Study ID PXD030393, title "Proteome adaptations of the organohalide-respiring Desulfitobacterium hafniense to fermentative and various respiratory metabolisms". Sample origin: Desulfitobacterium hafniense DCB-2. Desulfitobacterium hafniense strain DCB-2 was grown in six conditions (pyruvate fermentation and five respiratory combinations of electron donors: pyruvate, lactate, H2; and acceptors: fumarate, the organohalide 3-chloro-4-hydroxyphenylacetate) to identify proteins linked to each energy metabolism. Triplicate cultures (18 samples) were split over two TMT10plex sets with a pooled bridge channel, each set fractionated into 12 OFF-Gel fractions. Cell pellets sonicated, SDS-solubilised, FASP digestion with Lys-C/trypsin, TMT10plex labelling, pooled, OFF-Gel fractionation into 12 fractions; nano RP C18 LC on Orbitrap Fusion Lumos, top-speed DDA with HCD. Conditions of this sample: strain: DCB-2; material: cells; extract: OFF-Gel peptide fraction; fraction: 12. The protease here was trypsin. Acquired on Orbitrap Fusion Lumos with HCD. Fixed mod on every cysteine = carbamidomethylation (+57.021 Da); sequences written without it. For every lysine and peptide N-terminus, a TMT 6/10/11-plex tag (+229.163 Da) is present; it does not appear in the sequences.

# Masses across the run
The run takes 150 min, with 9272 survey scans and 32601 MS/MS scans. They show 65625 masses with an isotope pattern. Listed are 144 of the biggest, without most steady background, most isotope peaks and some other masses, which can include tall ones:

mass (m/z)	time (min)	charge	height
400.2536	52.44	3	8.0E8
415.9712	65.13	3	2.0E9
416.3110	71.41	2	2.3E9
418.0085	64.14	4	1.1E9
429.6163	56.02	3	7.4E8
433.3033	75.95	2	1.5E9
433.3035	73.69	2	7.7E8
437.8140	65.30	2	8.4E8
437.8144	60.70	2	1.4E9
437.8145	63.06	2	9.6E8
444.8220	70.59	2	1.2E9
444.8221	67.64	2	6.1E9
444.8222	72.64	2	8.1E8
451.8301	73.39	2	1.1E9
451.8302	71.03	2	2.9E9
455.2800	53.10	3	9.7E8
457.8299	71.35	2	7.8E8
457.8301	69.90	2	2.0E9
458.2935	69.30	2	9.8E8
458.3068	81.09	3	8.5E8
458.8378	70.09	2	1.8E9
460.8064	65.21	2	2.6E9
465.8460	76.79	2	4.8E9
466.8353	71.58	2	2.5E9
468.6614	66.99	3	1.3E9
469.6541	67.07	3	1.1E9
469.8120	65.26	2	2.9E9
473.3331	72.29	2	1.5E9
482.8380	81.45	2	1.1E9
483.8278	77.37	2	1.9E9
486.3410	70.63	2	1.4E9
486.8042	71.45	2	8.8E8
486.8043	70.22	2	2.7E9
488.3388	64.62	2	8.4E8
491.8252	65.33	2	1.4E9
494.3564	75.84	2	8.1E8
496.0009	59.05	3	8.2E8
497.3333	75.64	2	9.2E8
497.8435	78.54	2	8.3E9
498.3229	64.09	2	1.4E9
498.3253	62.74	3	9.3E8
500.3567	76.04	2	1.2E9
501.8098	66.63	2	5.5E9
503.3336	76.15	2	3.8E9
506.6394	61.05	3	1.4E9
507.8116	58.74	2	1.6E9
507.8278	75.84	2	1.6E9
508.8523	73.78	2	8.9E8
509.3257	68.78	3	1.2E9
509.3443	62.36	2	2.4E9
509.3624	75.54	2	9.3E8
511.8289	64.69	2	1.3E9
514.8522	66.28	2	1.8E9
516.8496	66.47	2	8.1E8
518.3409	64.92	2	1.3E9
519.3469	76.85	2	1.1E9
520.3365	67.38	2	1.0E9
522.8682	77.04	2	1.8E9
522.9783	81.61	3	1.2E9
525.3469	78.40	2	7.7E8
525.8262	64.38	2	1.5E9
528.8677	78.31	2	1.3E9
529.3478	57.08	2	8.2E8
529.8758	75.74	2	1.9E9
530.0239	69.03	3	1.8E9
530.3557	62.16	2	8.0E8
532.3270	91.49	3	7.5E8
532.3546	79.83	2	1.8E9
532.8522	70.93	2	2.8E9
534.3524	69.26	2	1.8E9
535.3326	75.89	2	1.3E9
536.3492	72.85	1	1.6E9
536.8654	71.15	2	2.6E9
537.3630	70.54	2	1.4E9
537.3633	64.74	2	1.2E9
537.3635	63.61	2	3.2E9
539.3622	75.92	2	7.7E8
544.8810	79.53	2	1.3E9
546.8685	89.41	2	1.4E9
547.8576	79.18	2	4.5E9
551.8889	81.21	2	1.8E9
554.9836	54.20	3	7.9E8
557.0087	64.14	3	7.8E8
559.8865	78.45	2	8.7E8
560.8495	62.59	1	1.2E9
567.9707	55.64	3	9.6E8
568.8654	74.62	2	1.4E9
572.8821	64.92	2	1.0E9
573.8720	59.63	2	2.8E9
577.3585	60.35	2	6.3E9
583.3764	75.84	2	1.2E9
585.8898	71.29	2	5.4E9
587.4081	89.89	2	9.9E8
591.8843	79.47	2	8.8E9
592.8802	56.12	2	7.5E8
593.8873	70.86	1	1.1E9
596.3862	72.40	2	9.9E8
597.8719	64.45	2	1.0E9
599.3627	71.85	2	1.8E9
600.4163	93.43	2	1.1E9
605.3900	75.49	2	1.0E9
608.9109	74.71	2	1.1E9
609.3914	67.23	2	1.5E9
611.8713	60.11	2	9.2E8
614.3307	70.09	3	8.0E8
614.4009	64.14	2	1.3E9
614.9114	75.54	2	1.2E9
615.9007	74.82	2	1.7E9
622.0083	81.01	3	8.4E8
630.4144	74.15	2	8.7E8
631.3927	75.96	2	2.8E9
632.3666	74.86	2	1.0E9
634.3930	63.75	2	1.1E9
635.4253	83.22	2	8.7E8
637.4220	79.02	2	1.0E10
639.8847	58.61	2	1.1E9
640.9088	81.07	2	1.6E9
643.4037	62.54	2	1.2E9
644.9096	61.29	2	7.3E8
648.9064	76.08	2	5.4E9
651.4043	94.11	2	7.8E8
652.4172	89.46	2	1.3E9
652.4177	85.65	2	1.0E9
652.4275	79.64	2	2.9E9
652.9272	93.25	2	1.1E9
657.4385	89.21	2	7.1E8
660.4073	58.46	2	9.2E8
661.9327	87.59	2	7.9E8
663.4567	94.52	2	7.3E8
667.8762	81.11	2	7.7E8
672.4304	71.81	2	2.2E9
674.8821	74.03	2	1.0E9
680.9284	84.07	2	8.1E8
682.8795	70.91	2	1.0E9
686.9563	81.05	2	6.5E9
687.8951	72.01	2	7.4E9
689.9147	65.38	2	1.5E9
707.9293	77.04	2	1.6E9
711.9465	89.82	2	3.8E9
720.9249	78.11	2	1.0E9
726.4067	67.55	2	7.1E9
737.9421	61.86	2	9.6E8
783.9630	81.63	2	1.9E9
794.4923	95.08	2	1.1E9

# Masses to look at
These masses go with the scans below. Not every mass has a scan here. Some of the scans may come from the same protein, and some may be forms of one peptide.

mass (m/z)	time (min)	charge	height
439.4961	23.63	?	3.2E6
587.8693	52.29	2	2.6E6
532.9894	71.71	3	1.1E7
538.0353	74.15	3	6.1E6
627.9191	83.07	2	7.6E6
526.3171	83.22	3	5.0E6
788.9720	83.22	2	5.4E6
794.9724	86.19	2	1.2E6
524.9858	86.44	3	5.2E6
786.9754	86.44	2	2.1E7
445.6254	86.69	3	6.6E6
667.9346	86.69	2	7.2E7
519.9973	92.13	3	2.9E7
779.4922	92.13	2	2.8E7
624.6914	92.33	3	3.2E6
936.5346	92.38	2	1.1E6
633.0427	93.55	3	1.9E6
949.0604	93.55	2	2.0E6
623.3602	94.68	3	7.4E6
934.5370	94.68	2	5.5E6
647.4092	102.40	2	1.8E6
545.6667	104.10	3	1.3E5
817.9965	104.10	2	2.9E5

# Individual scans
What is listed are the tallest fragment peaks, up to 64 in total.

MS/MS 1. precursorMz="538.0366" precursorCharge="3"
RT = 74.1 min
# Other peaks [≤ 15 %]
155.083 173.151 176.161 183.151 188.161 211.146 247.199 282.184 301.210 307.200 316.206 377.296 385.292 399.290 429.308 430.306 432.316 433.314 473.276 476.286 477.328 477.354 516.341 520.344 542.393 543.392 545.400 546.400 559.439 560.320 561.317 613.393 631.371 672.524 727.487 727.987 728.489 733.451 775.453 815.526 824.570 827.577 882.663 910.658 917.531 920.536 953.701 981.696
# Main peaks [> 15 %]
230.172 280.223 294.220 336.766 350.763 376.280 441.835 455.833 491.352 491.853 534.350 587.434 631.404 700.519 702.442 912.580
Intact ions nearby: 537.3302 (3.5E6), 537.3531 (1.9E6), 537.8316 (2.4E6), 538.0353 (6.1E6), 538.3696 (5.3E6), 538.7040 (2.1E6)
Possible peptides:
1) KIPLAPGTK	0.99
From: Malate/L-lactate dehydrogenase (Dhaf_1965, B8FR90)
Annotation: 631.404 is y4, 230.172 is intact tag, 350.763 is b2++, 455.833 is b4++, 534.350 is y3, 294.220 is b1++, 587.434 is b1, 702.442 is y5, 700.519 is b2, 912.580 is y7, 376.280 is y1, 491.853 is b5++ 13C, 491.352 is b5++, 316.206 is y4++, 477.328 is y2, 910.658 is b4, 981.696 is b5, 399.290 is b3++, 672.524 is a2, 211.146 is internal-IP, 183.151 is internal-IP-CO, 882.663 is a4, 559.439 is a1, 307.200 is y4-H2O++, 282.184 is internal-PLA, 613.393 is y4-H2O, 953.701 is a5, 815.526 is y6, 516.341 is y3-H2O, 155.083 is internal-PG

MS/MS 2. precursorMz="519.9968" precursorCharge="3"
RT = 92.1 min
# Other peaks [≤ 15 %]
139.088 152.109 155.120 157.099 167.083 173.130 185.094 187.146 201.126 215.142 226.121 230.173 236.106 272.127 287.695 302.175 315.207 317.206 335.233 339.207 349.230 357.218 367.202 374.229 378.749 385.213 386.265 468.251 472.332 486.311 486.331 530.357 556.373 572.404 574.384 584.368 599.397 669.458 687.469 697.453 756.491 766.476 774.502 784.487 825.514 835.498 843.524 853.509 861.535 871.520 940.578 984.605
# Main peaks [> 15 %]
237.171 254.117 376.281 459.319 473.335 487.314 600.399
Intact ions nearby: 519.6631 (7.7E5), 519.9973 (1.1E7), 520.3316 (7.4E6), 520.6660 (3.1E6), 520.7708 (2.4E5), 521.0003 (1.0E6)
Possible peptides:
1) SGLIPSSLTPK	0.99
From: Penicillin-binding protein 1A (Dhaf_0235, B8G0N4)
Annotation: 473.335 is y2, 600.399 is b4, 487.314 is b3, 376.281 is y1, 237.171 is y2++, 459.319 is a3, 254.117 is internal-PSS-H2O, 574.384 is y3, 572.404 is a4, 230.173 is intact tag, 853.509 is b7-H2O, 374.229 is b2, 871.520 is b7, 167.083 is internal-PS-H2O, 784.487 is b6, 843.524 is y6-H2O, 272.127 is internal-PSS, 766.476 is b6-H2O, 185.094 is internal-PS, 157.099 is internal-PS-CO, 173.130 is internal-SL-CO, 317.206 is b1, 756.491 is y5-H2O, 215.142 is internal-LT, 556.373 is y3-H2O, 302.175 is internal-SLT, 774.502 is y5, 687.469 is y4, 201.126 is internal-SL, 861.535 is y6, 584.368 is y9-NH3++, 669.458 is y4-H2O, 287.695 is y3++, 378.749 is y5-H2O++, 697.453 is b5, 984.605 is b8, 385.213 is internal-IPSS, 335.233 is y4-H2O++, 187.146 is internal-LT-CO, 940.578 is y7-H2O

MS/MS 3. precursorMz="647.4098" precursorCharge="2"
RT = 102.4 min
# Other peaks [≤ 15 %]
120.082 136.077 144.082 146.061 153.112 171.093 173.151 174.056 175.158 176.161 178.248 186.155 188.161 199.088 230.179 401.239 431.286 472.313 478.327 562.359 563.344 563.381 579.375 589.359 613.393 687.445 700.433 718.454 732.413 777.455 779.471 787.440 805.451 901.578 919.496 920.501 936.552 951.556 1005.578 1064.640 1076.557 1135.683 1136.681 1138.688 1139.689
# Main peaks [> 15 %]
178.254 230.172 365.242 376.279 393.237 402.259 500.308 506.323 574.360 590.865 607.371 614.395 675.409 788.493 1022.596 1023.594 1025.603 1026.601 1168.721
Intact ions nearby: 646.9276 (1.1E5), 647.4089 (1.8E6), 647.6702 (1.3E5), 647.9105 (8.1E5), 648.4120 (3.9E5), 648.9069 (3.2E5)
Possible peptides: no confident match

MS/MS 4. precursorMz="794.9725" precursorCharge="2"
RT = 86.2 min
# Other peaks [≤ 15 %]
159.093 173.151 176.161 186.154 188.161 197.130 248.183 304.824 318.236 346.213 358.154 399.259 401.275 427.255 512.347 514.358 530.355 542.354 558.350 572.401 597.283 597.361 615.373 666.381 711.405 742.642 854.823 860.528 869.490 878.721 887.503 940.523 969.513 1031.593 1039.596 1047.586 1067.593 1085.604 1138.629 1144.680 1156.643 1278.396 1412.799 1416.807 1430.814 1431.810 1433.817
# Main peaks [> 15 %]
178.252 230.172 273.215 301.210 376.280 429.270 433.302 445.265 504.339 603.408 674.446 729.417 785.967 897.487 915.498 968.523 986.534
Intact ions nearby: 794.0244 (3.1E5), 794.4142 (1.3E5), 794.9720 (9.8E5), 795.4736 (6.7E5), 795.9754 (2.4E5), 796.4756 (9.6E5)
Possible peptides: unidentified

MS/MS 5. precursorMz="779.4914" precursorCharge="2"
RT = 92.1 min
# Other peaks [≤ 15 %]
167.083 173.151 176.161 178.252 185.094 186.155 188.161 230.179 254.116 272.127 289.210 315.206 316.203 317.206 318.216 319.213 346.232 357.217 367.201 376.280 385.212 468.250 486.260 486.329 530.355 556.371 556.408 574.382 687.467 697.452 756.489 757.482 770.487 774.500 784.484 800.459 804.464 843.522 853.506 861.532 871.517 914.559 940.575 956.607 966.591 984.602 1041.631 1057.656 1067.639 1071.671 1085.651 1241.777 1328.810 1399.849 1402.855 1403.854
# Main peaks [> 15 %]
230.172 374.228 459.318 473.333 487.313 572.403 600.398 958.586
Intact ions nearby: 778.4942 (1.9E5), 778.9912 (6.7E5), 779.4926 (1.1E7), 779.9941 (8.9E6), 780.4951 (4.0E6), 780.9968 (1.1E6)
The same neutral mass as scan 2, at another charge and at about the same time. Shared peaks include that scan's b7, b8, y1, y2, y3, y4, y5 and y6.
Possible peptides:
1) SGLIPSSLTPK	0.99
From: Penicillin-binding protein 1A (Dhaf_0235, B8G0N4)
Annotation: 487.313 is b3, 473.333 is y2, 600.398 is b4, 459.318 is a3, 958.586 is y7, 230.172 is intact tag, 374.228 is b2, 572.403 is a4, 574.382 is y3, 376.280 is y1, 317.206 is b1, 871.517 is b7, 1085.651 is b9, 984.602 is b8, 254.116 is internal-PSS-H2O, 940.575 is y7-H2O, 774.500 is y5, 784.484 is b6, 861.532 is y6, 272.127 is internal-PSS, 289.210 is a1, 853.506 is b7-H2O, 687.467 is y4, 1071.671 is y8, 843.522 is y6-H2O, 346.232 is a2, 486.260 is internal-PSSLT, 385.212 is internal-IPSS, 956.607 is a8, 966.591 is b8-H2O, 556.371 is y3-H2O, 185.094 is internal-PS, 756.489 is y5-H2O, 1057.656 is a9, 1067.639 is b9-H2O, 770.487 is precursor-H2O++, 167.083 is internal-PS-H2O, 697.452 is b5, 1241.777 is y10

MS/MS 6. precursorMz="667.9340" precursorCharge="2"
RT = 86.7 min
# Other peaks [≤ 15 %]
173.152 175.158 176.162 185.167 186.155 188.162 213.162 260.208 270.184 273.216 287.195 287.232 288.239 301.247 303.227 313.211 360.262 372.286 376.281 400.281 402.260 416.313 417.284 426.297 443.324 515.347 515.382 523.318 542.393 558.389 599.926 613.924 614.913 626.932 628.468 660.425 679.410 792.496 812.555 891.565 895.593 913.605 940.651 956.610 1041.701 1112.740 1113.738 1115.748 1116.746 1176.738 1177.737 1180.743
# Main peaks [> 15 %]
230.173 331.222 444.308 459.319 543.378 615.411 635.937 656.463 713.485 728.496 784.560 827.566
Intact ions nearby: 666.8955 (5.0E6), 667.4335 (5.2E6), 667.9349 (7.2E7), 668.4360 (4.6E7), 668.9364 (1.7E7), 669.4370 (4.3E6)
Possible peptides:
1) TIVLGVM(ox)K	0.99
From: Penicillin-binding protein 1A (Dhaf_0235, B8G0N4)
Annotation: 635.937 is precursor-CH4SO++, 543.378 is b3, 230.173 is intact tag, 444.308 is b2, 331.222 is b1, 615.411 is y4-CH4SO, 728.496 is y5-CH4SO, 459.319 is y2-CH4SO, 713.485 is b5, 656.463 is b4, 784.560 is a6, 827.566 is y6-CH4SO, 376.281 is y1, 416.313 is a2, 812.555 is b6, 303.227 is a1, 515.382 is a3, 940.651 is y7-CH4SO, 558.389 is y3-CH4SO, 426.297 is b2-H2O, 679.410 is y4, 628.468 is a4, 792.496 is y5, 895.593 is b7-CH4SO, 523.318 is y2, 891.565 is y6, 270.184 is internal-VLG

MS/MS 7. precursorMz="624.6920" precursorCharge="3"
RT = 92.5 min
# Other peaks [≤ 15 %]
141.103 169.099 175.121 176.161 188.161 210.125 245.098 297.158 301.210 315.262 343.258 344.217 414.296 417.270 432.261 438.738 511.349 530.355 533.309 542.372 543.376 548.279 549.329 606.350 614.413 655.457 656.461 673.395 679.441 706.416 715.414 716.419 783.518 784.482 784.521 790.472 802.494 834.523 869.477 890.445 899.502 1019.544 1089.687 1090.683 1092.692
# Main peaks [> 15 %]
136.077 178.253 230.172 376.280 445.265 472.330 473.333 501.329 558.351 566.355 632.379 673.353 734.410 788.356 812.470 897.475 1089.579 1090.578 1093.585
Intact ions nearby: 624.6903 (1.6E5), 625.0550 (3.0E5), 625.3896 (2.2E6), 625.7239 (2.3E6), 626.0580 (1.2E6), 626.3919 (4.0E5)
Possible peptides:
1) VYGGQYPAQIW(kyn)K	0.90
From: Penicillin-binding protein 1A (Dhaf_0235, B8G0N4)
Annotation: 230.172 is intact tag, 376.280 is y1, 734.410 is b5, 136.077 is imm(Y), 566.355 is y2, 897.475 is b6, 706.416 is a5, 679.441 is y3, 790.472 is y4-NH3, 869.477 is a6, 549.329 is b3, 606.350 is b4

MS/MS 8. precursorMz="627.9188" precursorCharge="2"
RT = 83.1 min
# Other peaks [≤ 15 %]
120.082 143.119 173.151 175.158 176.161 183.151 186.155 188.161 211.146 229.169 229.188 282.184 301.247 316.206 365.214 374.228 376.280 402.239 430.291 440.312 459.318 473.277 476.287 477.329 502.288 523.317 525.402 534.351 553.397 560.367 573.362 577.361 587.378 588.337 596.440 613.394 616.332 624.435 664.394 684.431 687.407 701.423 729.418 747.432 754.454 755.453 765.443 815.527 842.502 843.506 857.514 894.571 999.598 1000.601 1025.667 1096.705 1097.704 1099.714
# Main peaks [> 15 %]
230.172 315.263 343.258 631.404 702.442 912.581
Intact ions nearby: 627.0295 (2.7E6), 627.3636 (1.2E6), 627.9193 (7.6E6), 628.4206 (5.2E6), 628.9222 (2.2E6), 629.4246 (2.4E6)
Against scan 1, this peptide measures about 357.26 Da lighter. The peaks in common include that scan's y1, y2, y3, y4, y4++, y5, y6 and y7. Moved by the same mass: that scan's b2 to 343.258 (b1 here), b4 to 553.397 (b3 here), b5 to 624.435 (b4 here).
Possible peptides:
1) IPLAPGTK	0.99
From: Malate/L-lactate dehydrogenase (Dhaf_1965, B8FR90)
Annotation: 230.172 is intact tag, 631.404 is y4, 912.581 is y7, 315.263 is a1, 343.258 is b1, 702.442 is y5, 376.280 is y1, 211.146 is internal-PL, 183.151 is internal-PL-CO, 553.397 is b3, 624.435 is b4, 534.351 is y3, 282.184 is internal-PLA, 477.329 is y2, 815.527 is y6, 459.318 is y2-H2O, 316.206 is y4++, 440.312 is b2, 613.394 is y4-H2O, 525.402 is a3, 596.440 is a4, 894.571 is y7-H2O, 684.431 is y5-H2O

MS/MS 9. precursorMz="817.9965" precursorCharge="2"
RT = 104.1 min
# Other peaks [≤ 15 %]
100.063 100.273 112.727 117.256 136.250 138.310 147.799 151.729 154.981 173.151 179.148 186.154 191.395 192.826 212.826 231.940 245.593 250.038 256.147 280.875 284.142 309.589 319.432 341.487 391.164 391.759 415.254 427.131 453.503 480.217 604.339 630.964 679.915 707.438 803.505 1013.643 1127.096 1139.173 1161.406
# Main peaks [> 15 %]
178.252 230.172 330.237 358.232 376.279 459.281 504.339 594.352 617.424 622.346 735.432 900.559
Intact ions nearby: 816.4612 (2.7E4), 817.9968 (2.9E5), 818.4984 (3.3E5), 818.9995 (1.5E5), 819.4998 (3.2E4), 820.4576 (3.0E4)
Possible peptides:
1) QTYIPWLQK	0.99
From: Fumarate reductase/succinate dehydrogenase flavoprotein domain protein (Dhaf_0462, B8G206)
Annotation: 900.559 is y5, 622.346 is b3, 230.172 is intact tag, 735.432 is b4, 459.281 is b2, 504.339 is y2, 358.232 is b1, 594.352 is a3, 376.279 is y1, 617.424 is y3, 330.237 is a1, 803.505 is y4, 707.438 is a4, 1013.643 is y6, 284.142 is internal-PW, 604.339 is b3-H2O, 256.147 is internal-PW-CO

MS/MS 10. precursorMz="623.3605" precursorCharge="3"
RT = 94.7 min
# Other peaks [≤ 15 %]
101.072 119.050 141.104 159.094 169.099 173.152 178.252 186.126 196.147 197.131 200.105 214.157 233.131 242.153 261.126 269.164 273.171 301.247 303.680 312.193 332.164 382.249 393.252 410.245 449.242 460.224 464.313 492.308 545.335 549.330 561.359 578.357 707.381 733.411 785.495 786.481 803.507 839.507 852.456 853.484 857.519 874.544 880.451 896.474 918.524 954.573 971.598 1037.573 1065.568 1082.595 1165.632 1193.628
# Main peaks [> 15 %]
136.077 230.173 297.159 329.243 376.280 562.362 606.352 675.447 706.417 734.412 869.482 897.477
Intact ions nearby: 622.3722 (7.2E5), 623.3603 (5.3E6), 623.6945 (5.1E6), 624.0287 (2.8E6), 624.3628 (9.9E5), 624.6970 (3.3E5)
Against scan 7, the neutral mass is about 3.99 Da lighter. Recurring here: that scan's b3, b4, b5, b6 and y1. Shifted by that mass: scan 7's y2 to 562.362, y3 to 675.447.
Possible peptides:
1) VYGGQYPAQIWK	0.99
From: Penicillin-binding protein 1A (Dhaf_0235, B8G0N4)
Annotation: 734.412 is b5, 562.362 is y2, 897.477 is b6, 136.077 is imm(Y), 376.280 is y1, 297.159 is internal-PAQ, 706.417 is a5, 675.447 is y3, 606.352 is b4, 869.482 is a6, 230.173 is intact tag, 329.243 is b1, 169.099 is internal-PA, 549.330 is b3, 141.104 is internal-PA-CO, 492.308 is b2, 803.507 is y4, 786.481 is y4-NH3, 874.544 is y5, 971.598 is y6, 301.247 is a1, 1065.568 is b8, 101.072 is imm(Q), 159.094 is imm(W), 273.171 is y2-NH3++, 214.157 is internal-QI-CO, 1193.628 is b9, 200.105 is internal-AQ, 1037.573 is a8, 578.357 is a4, 545.335 is y2-NH3, 880.451 is b6-NH3, 410.245 is internal-PAQI, 261.126 is internal-YP, 785.495 is y4-H2O, 464.313 is a2, 242.153 is internal-QI, 460.224 is internal-QYPA, 857.519 is y5-NH3, 332.164 is internal-YPA, 1165.632 is a9, 233.131 is internal-YP-CO, 954.573 is y6-NH3

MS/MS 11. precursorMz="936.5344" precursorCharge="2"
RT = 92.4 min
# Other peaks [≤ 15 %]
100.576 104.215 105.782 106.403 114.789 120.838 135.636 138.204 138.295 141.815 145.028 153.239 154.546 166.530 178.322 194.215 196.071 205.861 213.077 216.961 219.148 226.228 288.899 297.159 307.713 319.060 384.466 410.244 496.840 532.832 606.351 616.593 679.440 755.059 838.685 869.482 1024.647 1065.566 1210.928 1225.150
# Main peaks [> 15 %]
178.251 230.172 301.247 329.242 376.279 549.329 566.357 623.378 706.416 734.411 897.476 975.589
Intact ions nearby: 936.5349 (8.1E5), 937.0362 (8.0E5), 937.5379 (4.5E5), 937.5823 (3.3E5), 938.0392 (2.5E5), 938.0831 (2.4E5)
Same neutral mass as scan 7, in a different charge state and at about the same time. Shared peaks include scan 7's b3, b4, b5, b6, y1, y2 and y3.
Possible peptides:
1) VYGGQYPAQIW(kyn)K	0.90
From: Penicillin-binding protein 1A (Dhaf_0235, B8G0N4)
Annotation: 230.172 is intact tag, 734.411 is b5, 897.476 is b6, 301.247 is a1, 566.357 is y2, 975.589 is y6, 329.242 is b1, 706.416 is a5, 549.329 is b3, 376.279 is y1, 869.482 is a6, 606.351 is b4, 679.440 is y3, 1065.566 is b8, 410.244 is internal-PAQI, 297.159 is internal-PAQ

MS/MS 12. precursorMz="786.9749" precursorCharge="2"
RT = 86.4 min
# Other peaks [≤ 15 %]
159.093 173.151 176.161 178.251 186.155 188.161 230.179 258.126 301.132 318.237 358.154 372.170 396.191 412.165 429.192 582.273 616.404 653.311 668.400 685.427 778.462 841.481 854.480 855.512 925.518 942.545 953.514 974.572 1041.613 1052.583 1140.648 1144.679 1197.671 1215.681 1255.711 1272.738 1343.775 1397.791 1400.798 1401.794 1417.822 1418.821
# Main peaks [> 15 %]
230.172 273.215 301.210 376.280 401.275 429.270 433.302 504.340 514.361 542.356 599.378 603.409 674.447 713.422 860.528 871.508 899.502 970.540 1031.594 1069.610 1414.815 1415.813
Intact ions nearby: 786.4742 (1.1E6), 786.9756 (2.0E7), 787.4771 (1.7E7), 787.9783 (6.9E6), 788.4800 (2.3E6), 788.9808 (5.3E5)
Possible peptides:
1) AQIGNWAVAGK	0.99
From: Penicillin-binding protein 1A (Dhaf_0235, B8G0N4)
Annotation: 429.270 is b2, 230.172 is intact tag, 713.422 is b5, 504.340 is y3, 970.540 is b7, 301.210 is b1, 433.302 is y2, 899.502 is b6, 674.447 is y5, 603.409 is y4, 871.508 is a6, 1031.594 is y8, 1069.610 is b8, 542.356 is b3, 273.215 is a1, 401.275 is a2, 514.361 is a3, 599.378 is b4, 860.528 is y6, 376.280 is y1, 685.427 is a5, 1144.679 is y9, 778.462 is precursor-NH3++, 1140.648 is b9, 159.093 is imm(W), 953.514 is b7-NH3, 974.572 is y7, 942.545 is a7, 1272.738 is y10, 429.192 is internal-GNWA, 358.154 is internal-GNW, 1041.613 is a8, 1052.583 is b8-NH3, 1197.671 is b10, 1255.711 is y10-NH3, 301.132 is internal-NW, 258.126 is internal-WA, 372.170 is internal-NWA

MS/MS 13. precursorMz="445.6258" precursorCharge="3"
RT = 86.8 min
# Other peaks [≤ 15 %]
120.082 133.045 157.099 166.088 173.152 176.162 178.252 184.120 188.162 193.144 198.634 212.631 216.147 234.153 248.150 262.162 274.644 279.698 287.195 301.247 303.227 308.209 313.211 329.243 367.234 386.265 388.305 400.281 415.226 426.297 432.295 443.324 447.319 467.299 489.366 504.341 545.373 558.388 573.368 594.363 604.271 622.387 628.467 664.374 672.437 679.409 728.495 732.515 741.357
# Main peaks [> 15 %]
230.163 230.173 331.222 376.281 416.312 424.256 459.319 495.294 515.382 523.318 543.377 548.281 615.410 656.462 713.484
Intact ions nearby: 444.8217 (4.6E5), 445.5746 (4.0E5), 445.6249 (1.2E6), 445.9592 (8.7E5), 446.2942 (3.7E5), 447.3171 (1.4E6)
Same neutral mass as scan 6, at another charge and at about the same time. Recurring here: that scan's b1, b3, b4, b5, y1, y2 and y4.
Possible peptides:
1) TIVLGVM(ox)K	0.99
From: Penicillin-binding protein 1A (Dhaf_0235, B8G0N4)
Annotation: 543.377 is b3, 459.319 is y2-CH4SO, 713.484 is b5, 376.281 is y1, 230.173 is intact tag, 331.222 is b1, 523.318 is y2, 615.410 is y4-CH4SO, 656.462 is b4, 230.163 is y2-CH4SO++, 515.382 is a3, 416.312 is a2, 426.297 is b2-H2O, 558.388 is y3-CH4SO, 303.227 is a1, 679.409 is y4, 262.162 is y2++, 157.099 is internal-GV, 628.467 is a4, 728.495 is y5-CH4SO, 622.387 is y3

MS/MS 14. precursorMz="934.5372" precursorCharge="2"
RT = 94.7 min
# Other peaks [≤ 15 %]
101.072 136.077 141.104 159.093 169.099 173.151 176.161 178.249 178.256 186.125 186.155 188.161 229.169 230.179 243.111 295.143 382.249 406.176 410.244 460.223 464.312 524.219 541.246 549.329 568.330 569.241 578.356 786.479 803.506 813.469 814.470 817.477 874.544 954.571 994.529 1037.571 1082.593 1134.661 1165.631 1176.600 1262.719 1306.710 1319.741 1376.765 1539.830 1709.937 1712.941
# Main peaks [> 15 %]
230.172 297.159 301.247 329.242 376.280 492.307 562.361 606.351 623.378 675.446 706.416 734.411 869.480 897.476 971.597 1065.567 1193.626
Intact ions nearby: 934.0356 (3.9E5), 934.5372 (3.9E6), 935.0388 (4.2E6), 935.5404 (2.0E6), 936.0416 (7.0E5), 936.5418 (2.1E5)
Same neutral mass as scan 10, in a different charge state and at about the same time. Shared peaks include scan 10's b8, b9, y1, y2, y3, y4, y5 and y6.
Possible peptides:
1) VYGGQYPAQIWK	0.99
From: Penicillin-binding protein 1A (Dhaf_0235, B8G0N4)
Annotation: 230.172 is intact tag, 734.411 is b5, 897.476 is b6, 562.361 is y2, 971.597 is y6, 329.242 is b1, 301.247 is a1, 376.280 is y1, 706.416 is a5, 869.480 is a6, 297.159 is internal-PAQ, 1193.626 is b9, 492.307 is b2, 675.446 is y3, 606.351 is b4, 1065.567 is b8, 549.329 is b3, 803.506 is y4, 1134.661 is y7, 1165.631 is a9, 410.244 is internal-PAQI, 1306.710 is b10, 406.176 is internal-YGGQ, 786.479 is y4-NH3, 1037.571 is a8, 136.077 is imm(Y), 1539.830 is y11, 464.312 is a2, 874.544 is y5, 460.223 is internal-QYPA, 1376.765 is y10, 159.093 is imm(W), 243.111 is internal-GGQ, 169.099 is internal-PA, 578.356 is a4, 994.529 is b7, 101.072 is imm(Q), 1319.741 is y9, 954.571 is y6-NH3, 1262.719 is y8, 141.104 is internal-PA-CO, 1176.600 is b9-NH3

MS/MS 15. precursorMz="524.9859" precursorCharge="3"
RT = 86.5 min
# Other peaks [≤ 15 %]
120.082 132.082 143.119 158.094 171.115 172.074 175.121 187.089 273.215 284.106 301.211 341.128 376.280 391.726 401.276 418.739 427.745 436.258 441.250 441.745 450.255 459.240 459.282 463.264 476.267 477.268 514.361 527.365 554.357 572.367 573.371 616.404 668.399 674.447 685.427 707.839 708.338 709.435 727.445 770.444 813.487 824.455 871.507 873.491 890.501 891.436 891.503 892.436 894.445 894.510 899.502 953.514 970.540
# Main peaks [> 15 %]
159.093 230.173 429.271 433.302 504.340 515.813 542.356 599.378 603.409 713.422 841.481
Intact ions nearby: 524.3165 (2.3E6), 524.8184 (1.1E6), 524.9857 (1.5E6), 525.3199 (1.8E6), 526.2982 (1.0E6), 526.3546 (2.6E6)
Same neutral mass as scan 12, in a different charge state and at about the same time. Shared peaks include scan 12's b5, b6, b7, y1, y2, y3, y4 and y5.
Possible peptides:
1) AQIGNWAVAGK	0.99
From: Penicillin-binding protein 1A (Dhaf_0235, B8G0N4)
Annotation: 713.422 is b5, 504.340 is y3, 159.093 is imm(W), 433.302 is y2, 603.409 is y4, 230.173 is intact tag, 429.271 is b2, 599.378 is b4, 542.356 is b3, 899.502 is b6, 970.540 is b7, 376.280 is y1, 685.427 is a5, 674.447 is y5, 871.507 is a6, 143.119 is internal-IG-CO, 301.211 is b1, 514.361 is a3, 171.115 is internal-IG, 172.074 is internal-GN, 401.276 is a2, 953.514 is b7-NH3, 273.215 is a1

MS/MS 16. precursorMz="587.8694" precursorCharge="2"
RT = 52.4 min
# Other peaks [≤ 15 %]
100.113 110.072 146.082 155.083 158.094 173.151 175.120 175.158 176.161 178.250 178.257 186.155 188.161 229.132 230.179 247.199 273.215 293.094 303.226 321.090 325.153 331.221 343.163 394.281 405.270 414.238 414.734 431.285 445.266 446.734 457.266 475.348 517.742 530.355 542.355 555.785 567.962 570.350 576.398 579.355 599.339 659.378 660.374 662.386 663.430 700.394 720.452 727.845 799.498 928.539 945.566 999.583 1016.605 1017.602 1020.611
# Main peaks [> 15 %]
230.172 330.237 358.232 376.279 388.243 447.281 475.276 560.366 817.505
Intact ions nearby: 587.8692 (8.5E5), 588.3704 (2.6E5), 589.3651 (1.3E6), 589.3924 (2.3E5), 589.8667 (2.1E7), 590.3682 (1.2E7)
Possible peptides:
1) QPGSTVK	0.99
From: Penicillin-binding protein 1A (Dhaf_0235, B8G0N4)
Annotation: 230.172 is intact tag, 817.505 is y6, 358.232 is b1, 330.237 is a1, 376.279 is y1, 720.452 is y5, 475.348 is y2, 576.398 is y3, 663.430 is y4, 579.355 is precursor-NH3++, 599.339 is b4, 700.394 is b5, 799.498 is y6-H2O, 343.163 is internal-PGST

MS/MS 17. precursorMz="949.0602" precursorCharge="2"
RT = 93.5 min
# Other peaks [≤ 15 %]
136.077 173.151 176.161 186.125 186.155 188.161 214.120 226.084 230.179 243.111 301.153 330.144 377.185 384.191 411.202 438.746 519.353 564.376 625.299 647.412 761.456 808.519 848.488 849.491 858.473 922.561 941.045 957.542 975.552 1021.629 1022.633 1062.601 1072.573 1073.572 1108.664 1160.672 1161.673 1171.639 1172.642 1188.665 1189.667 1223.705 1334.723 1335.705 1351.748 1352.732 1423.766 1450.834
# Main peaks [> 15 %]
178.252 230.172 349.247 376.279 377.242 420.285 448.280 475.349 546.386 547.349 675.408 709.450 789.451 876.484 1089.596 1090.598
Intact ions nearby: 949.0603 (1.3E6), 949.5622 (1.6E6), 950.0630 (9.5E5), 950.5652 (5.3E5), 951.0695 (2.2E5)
Possible peptides:
1) FAVQNSVNVYAVK	0.99
From: Penicillin-binding protein 1A (Dhaf_0235, B8G0N4)
Annotation: 230.172 is intact tag, 448.280 is b2, 376.279 is y1, 377.242 is b1, 547.349 is b3, 475.349 is y2, 546.386 is y3, 675.408 is b4, 1089.596 is b8, 709.450 is y4, 420.285 is a2, 876.484 is b6, 349.247 is a1, 789.451 is b5, 519.353 is a3, 1189.667 is b9 13C, 975.552 is b7, 922.561 is y6, 1188.665 is b9, 214.120 is internal-VN, 808.519 is y5, 858.473 is b6-H2O, 849.491 is a6 13C, 848.488 is a6, 301.153 is internal-NSV, 647.412 is a4, 136.077 is imm(Y), 186.125 is internal-VN-CO, 1161.673 is a9 13C, 1022.633 is y7 13C, 1108.664 is y8, 377.185 is internal-NVY, 1072.573 is b8-NH3, 957.542 is b7-H2O, 761.456 is a5, 1160.672 is a9, 1172.642 is b9-NH3 13C, 1021.629 is y7, 243.111 is internal-QN, 330.144 is internal-QNS, 1171.639 is b9-NH3

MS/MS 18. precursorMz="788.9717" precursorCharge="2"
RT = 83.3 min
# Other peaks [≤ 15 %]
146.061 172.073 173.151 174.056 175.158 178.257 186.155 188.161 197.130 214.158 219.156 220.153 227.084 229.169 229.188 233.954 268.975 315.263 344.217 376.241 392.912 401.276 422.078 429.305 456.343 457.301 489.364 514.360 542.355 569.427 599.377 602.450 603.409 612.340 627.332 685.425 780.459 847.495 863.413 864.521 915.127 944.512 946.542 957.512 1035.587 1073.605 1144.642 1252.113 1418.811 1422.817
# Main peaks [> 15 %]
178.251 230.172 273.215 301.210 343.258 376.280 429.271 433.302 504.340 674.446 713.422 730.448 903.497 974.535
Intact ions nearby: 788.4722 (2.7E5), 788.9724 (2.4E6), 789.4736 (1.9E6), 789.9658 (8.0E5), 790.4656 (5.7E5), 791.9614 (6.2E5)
Against scan 15, this peptide measures about 3.99 Da heavier. The peaks in common include scan 15's b3, b4, b5, y1, y2, y3, y4 and y5. Moved by the same mass: that scan's b6 to 903.497, b7 to 974.535.
Possible peptides:
1) AQIGNW(kyn)AVAGK	0.90
From: Penicillin-binding protein 1A (Dhaf_0235, B8G0N4)
Annotation: 230.172 is intact tag, 429.271 is b2, 376.280 is y1, 301.210 is b1, 504.340 is y3, 903.497 is b6, 433.302 is y2, 974.535 is b7, 273.215 is a1, 674.446 is y5, 713.422 is b5, 401.276 is a2, 542.355 is b3, 1035.587 is y8, 514.360 is a3, 1073.605 is b8, 603.409 is y4, 599.377 is b4, 946.542 is a7, 780.459 is precursor-NH3++, 864.521 is y6, 685.425 is a5, 957.512 is b7-NH3, 847.495 is y6-NH3, 1144.642 is b9, 172.073 is internal-GN

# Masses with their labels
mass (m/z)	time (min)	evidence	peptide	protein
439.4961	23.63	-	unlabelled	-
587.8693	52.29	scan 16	QPGSTVK	Penicillin-binding protein 1A (B8G0N4)
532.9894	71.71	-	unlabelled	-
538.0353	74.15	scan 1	KIPLAPGTK	Malate/L-lactate dehydrogenase (B8FR90)
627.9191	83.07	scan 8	IPLAPGTK	Malate/L-lactate dehydrogenase (B8FR90)
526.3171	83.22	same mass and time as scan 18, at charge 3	AQIGNW(kyn)AVAGK	Penicillin-binding protein 1A (B8G0N4)
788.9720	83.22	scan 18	AQIGNW(kyn)AVAGK	Penicillin-binding protein 1A (B8G0N4)
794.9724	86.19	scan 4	unlabelled	-
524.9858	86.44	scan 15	AQIGNWAVAGK	Penicillin-binding protein 1A (B8G0N4)
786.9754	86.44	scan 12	AQIGNWAVAGK	Penicillin-binding protein 1A (B8G0N4)
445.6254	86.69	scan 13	TIVLGVM(ox)K	Penicillin-binding protein 1A (B8G0N4)
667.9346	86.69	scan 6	TIVLGVM(ox)K	Penicillin-binding protein 1A (B8G0N4)
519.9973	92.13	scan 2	SGLIPSSLTPK	Penicillin-binding protein 1A (B8G0N4)
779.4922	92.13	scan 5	SGLIPSSLTPK	Penicillin-binding protein 1A (B8G0N4)
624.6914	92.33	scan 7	VYGGQYPAQIW(kyn)K	Penicillin-binding protein 1A (B8G0N4)
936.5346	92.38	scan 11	VYGGQYPAQIW(kyn)K	Penicillin-binding protein 1A (B8G0N4)
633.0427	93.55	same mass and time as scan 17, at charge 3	FAVQNSVNVYAVK	Penicillin-binding protein 1A (B8G0N4)
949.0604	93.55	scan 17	FAVQNSVNVYAVK	Penicillin-binding protein 1A (B8G0N4)
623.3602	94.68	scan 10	VYGGQYPAQIWK	Penicillin-binding protein 1A (B8G0N4)
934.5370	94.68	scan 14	VYGGQYPAQIWK	Penicillin-binding protein 1A (B8G0N4)
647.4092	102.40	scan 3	unlabelled	-
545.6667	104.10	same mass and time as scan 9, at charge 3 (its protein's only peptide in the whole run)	QTYIPWLQK	Fumarate reductase/succinate dehydrogenase flavoprotein domain protein (B8G206) (rests on one peptide)
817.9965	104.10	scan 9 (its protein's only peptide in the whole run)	QTYIPWLQK	Fumarate reductase/succinate dehydrogenase flavoprotein domain protein (B8G206) (rests on one peptide)

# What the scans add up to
- Scans 1 and 8: 2 peptides of Malate/L-lactate dehydrogenase (Dhaf_1965, B8FR90). These scans cover residues 298-306 of its 349 residues.
- Scans 2, 5, 6, 7, 10, 11, 12, 13, 14, 15, 16, 17 and 18: 6 peptides of Penicillin-binding protein 1A (Dhaf_0235, B8G0N4). These scans cover residues 244-251, 392-398, 453-465, 573-583, 634-645 and 676-686 of its 880 residues.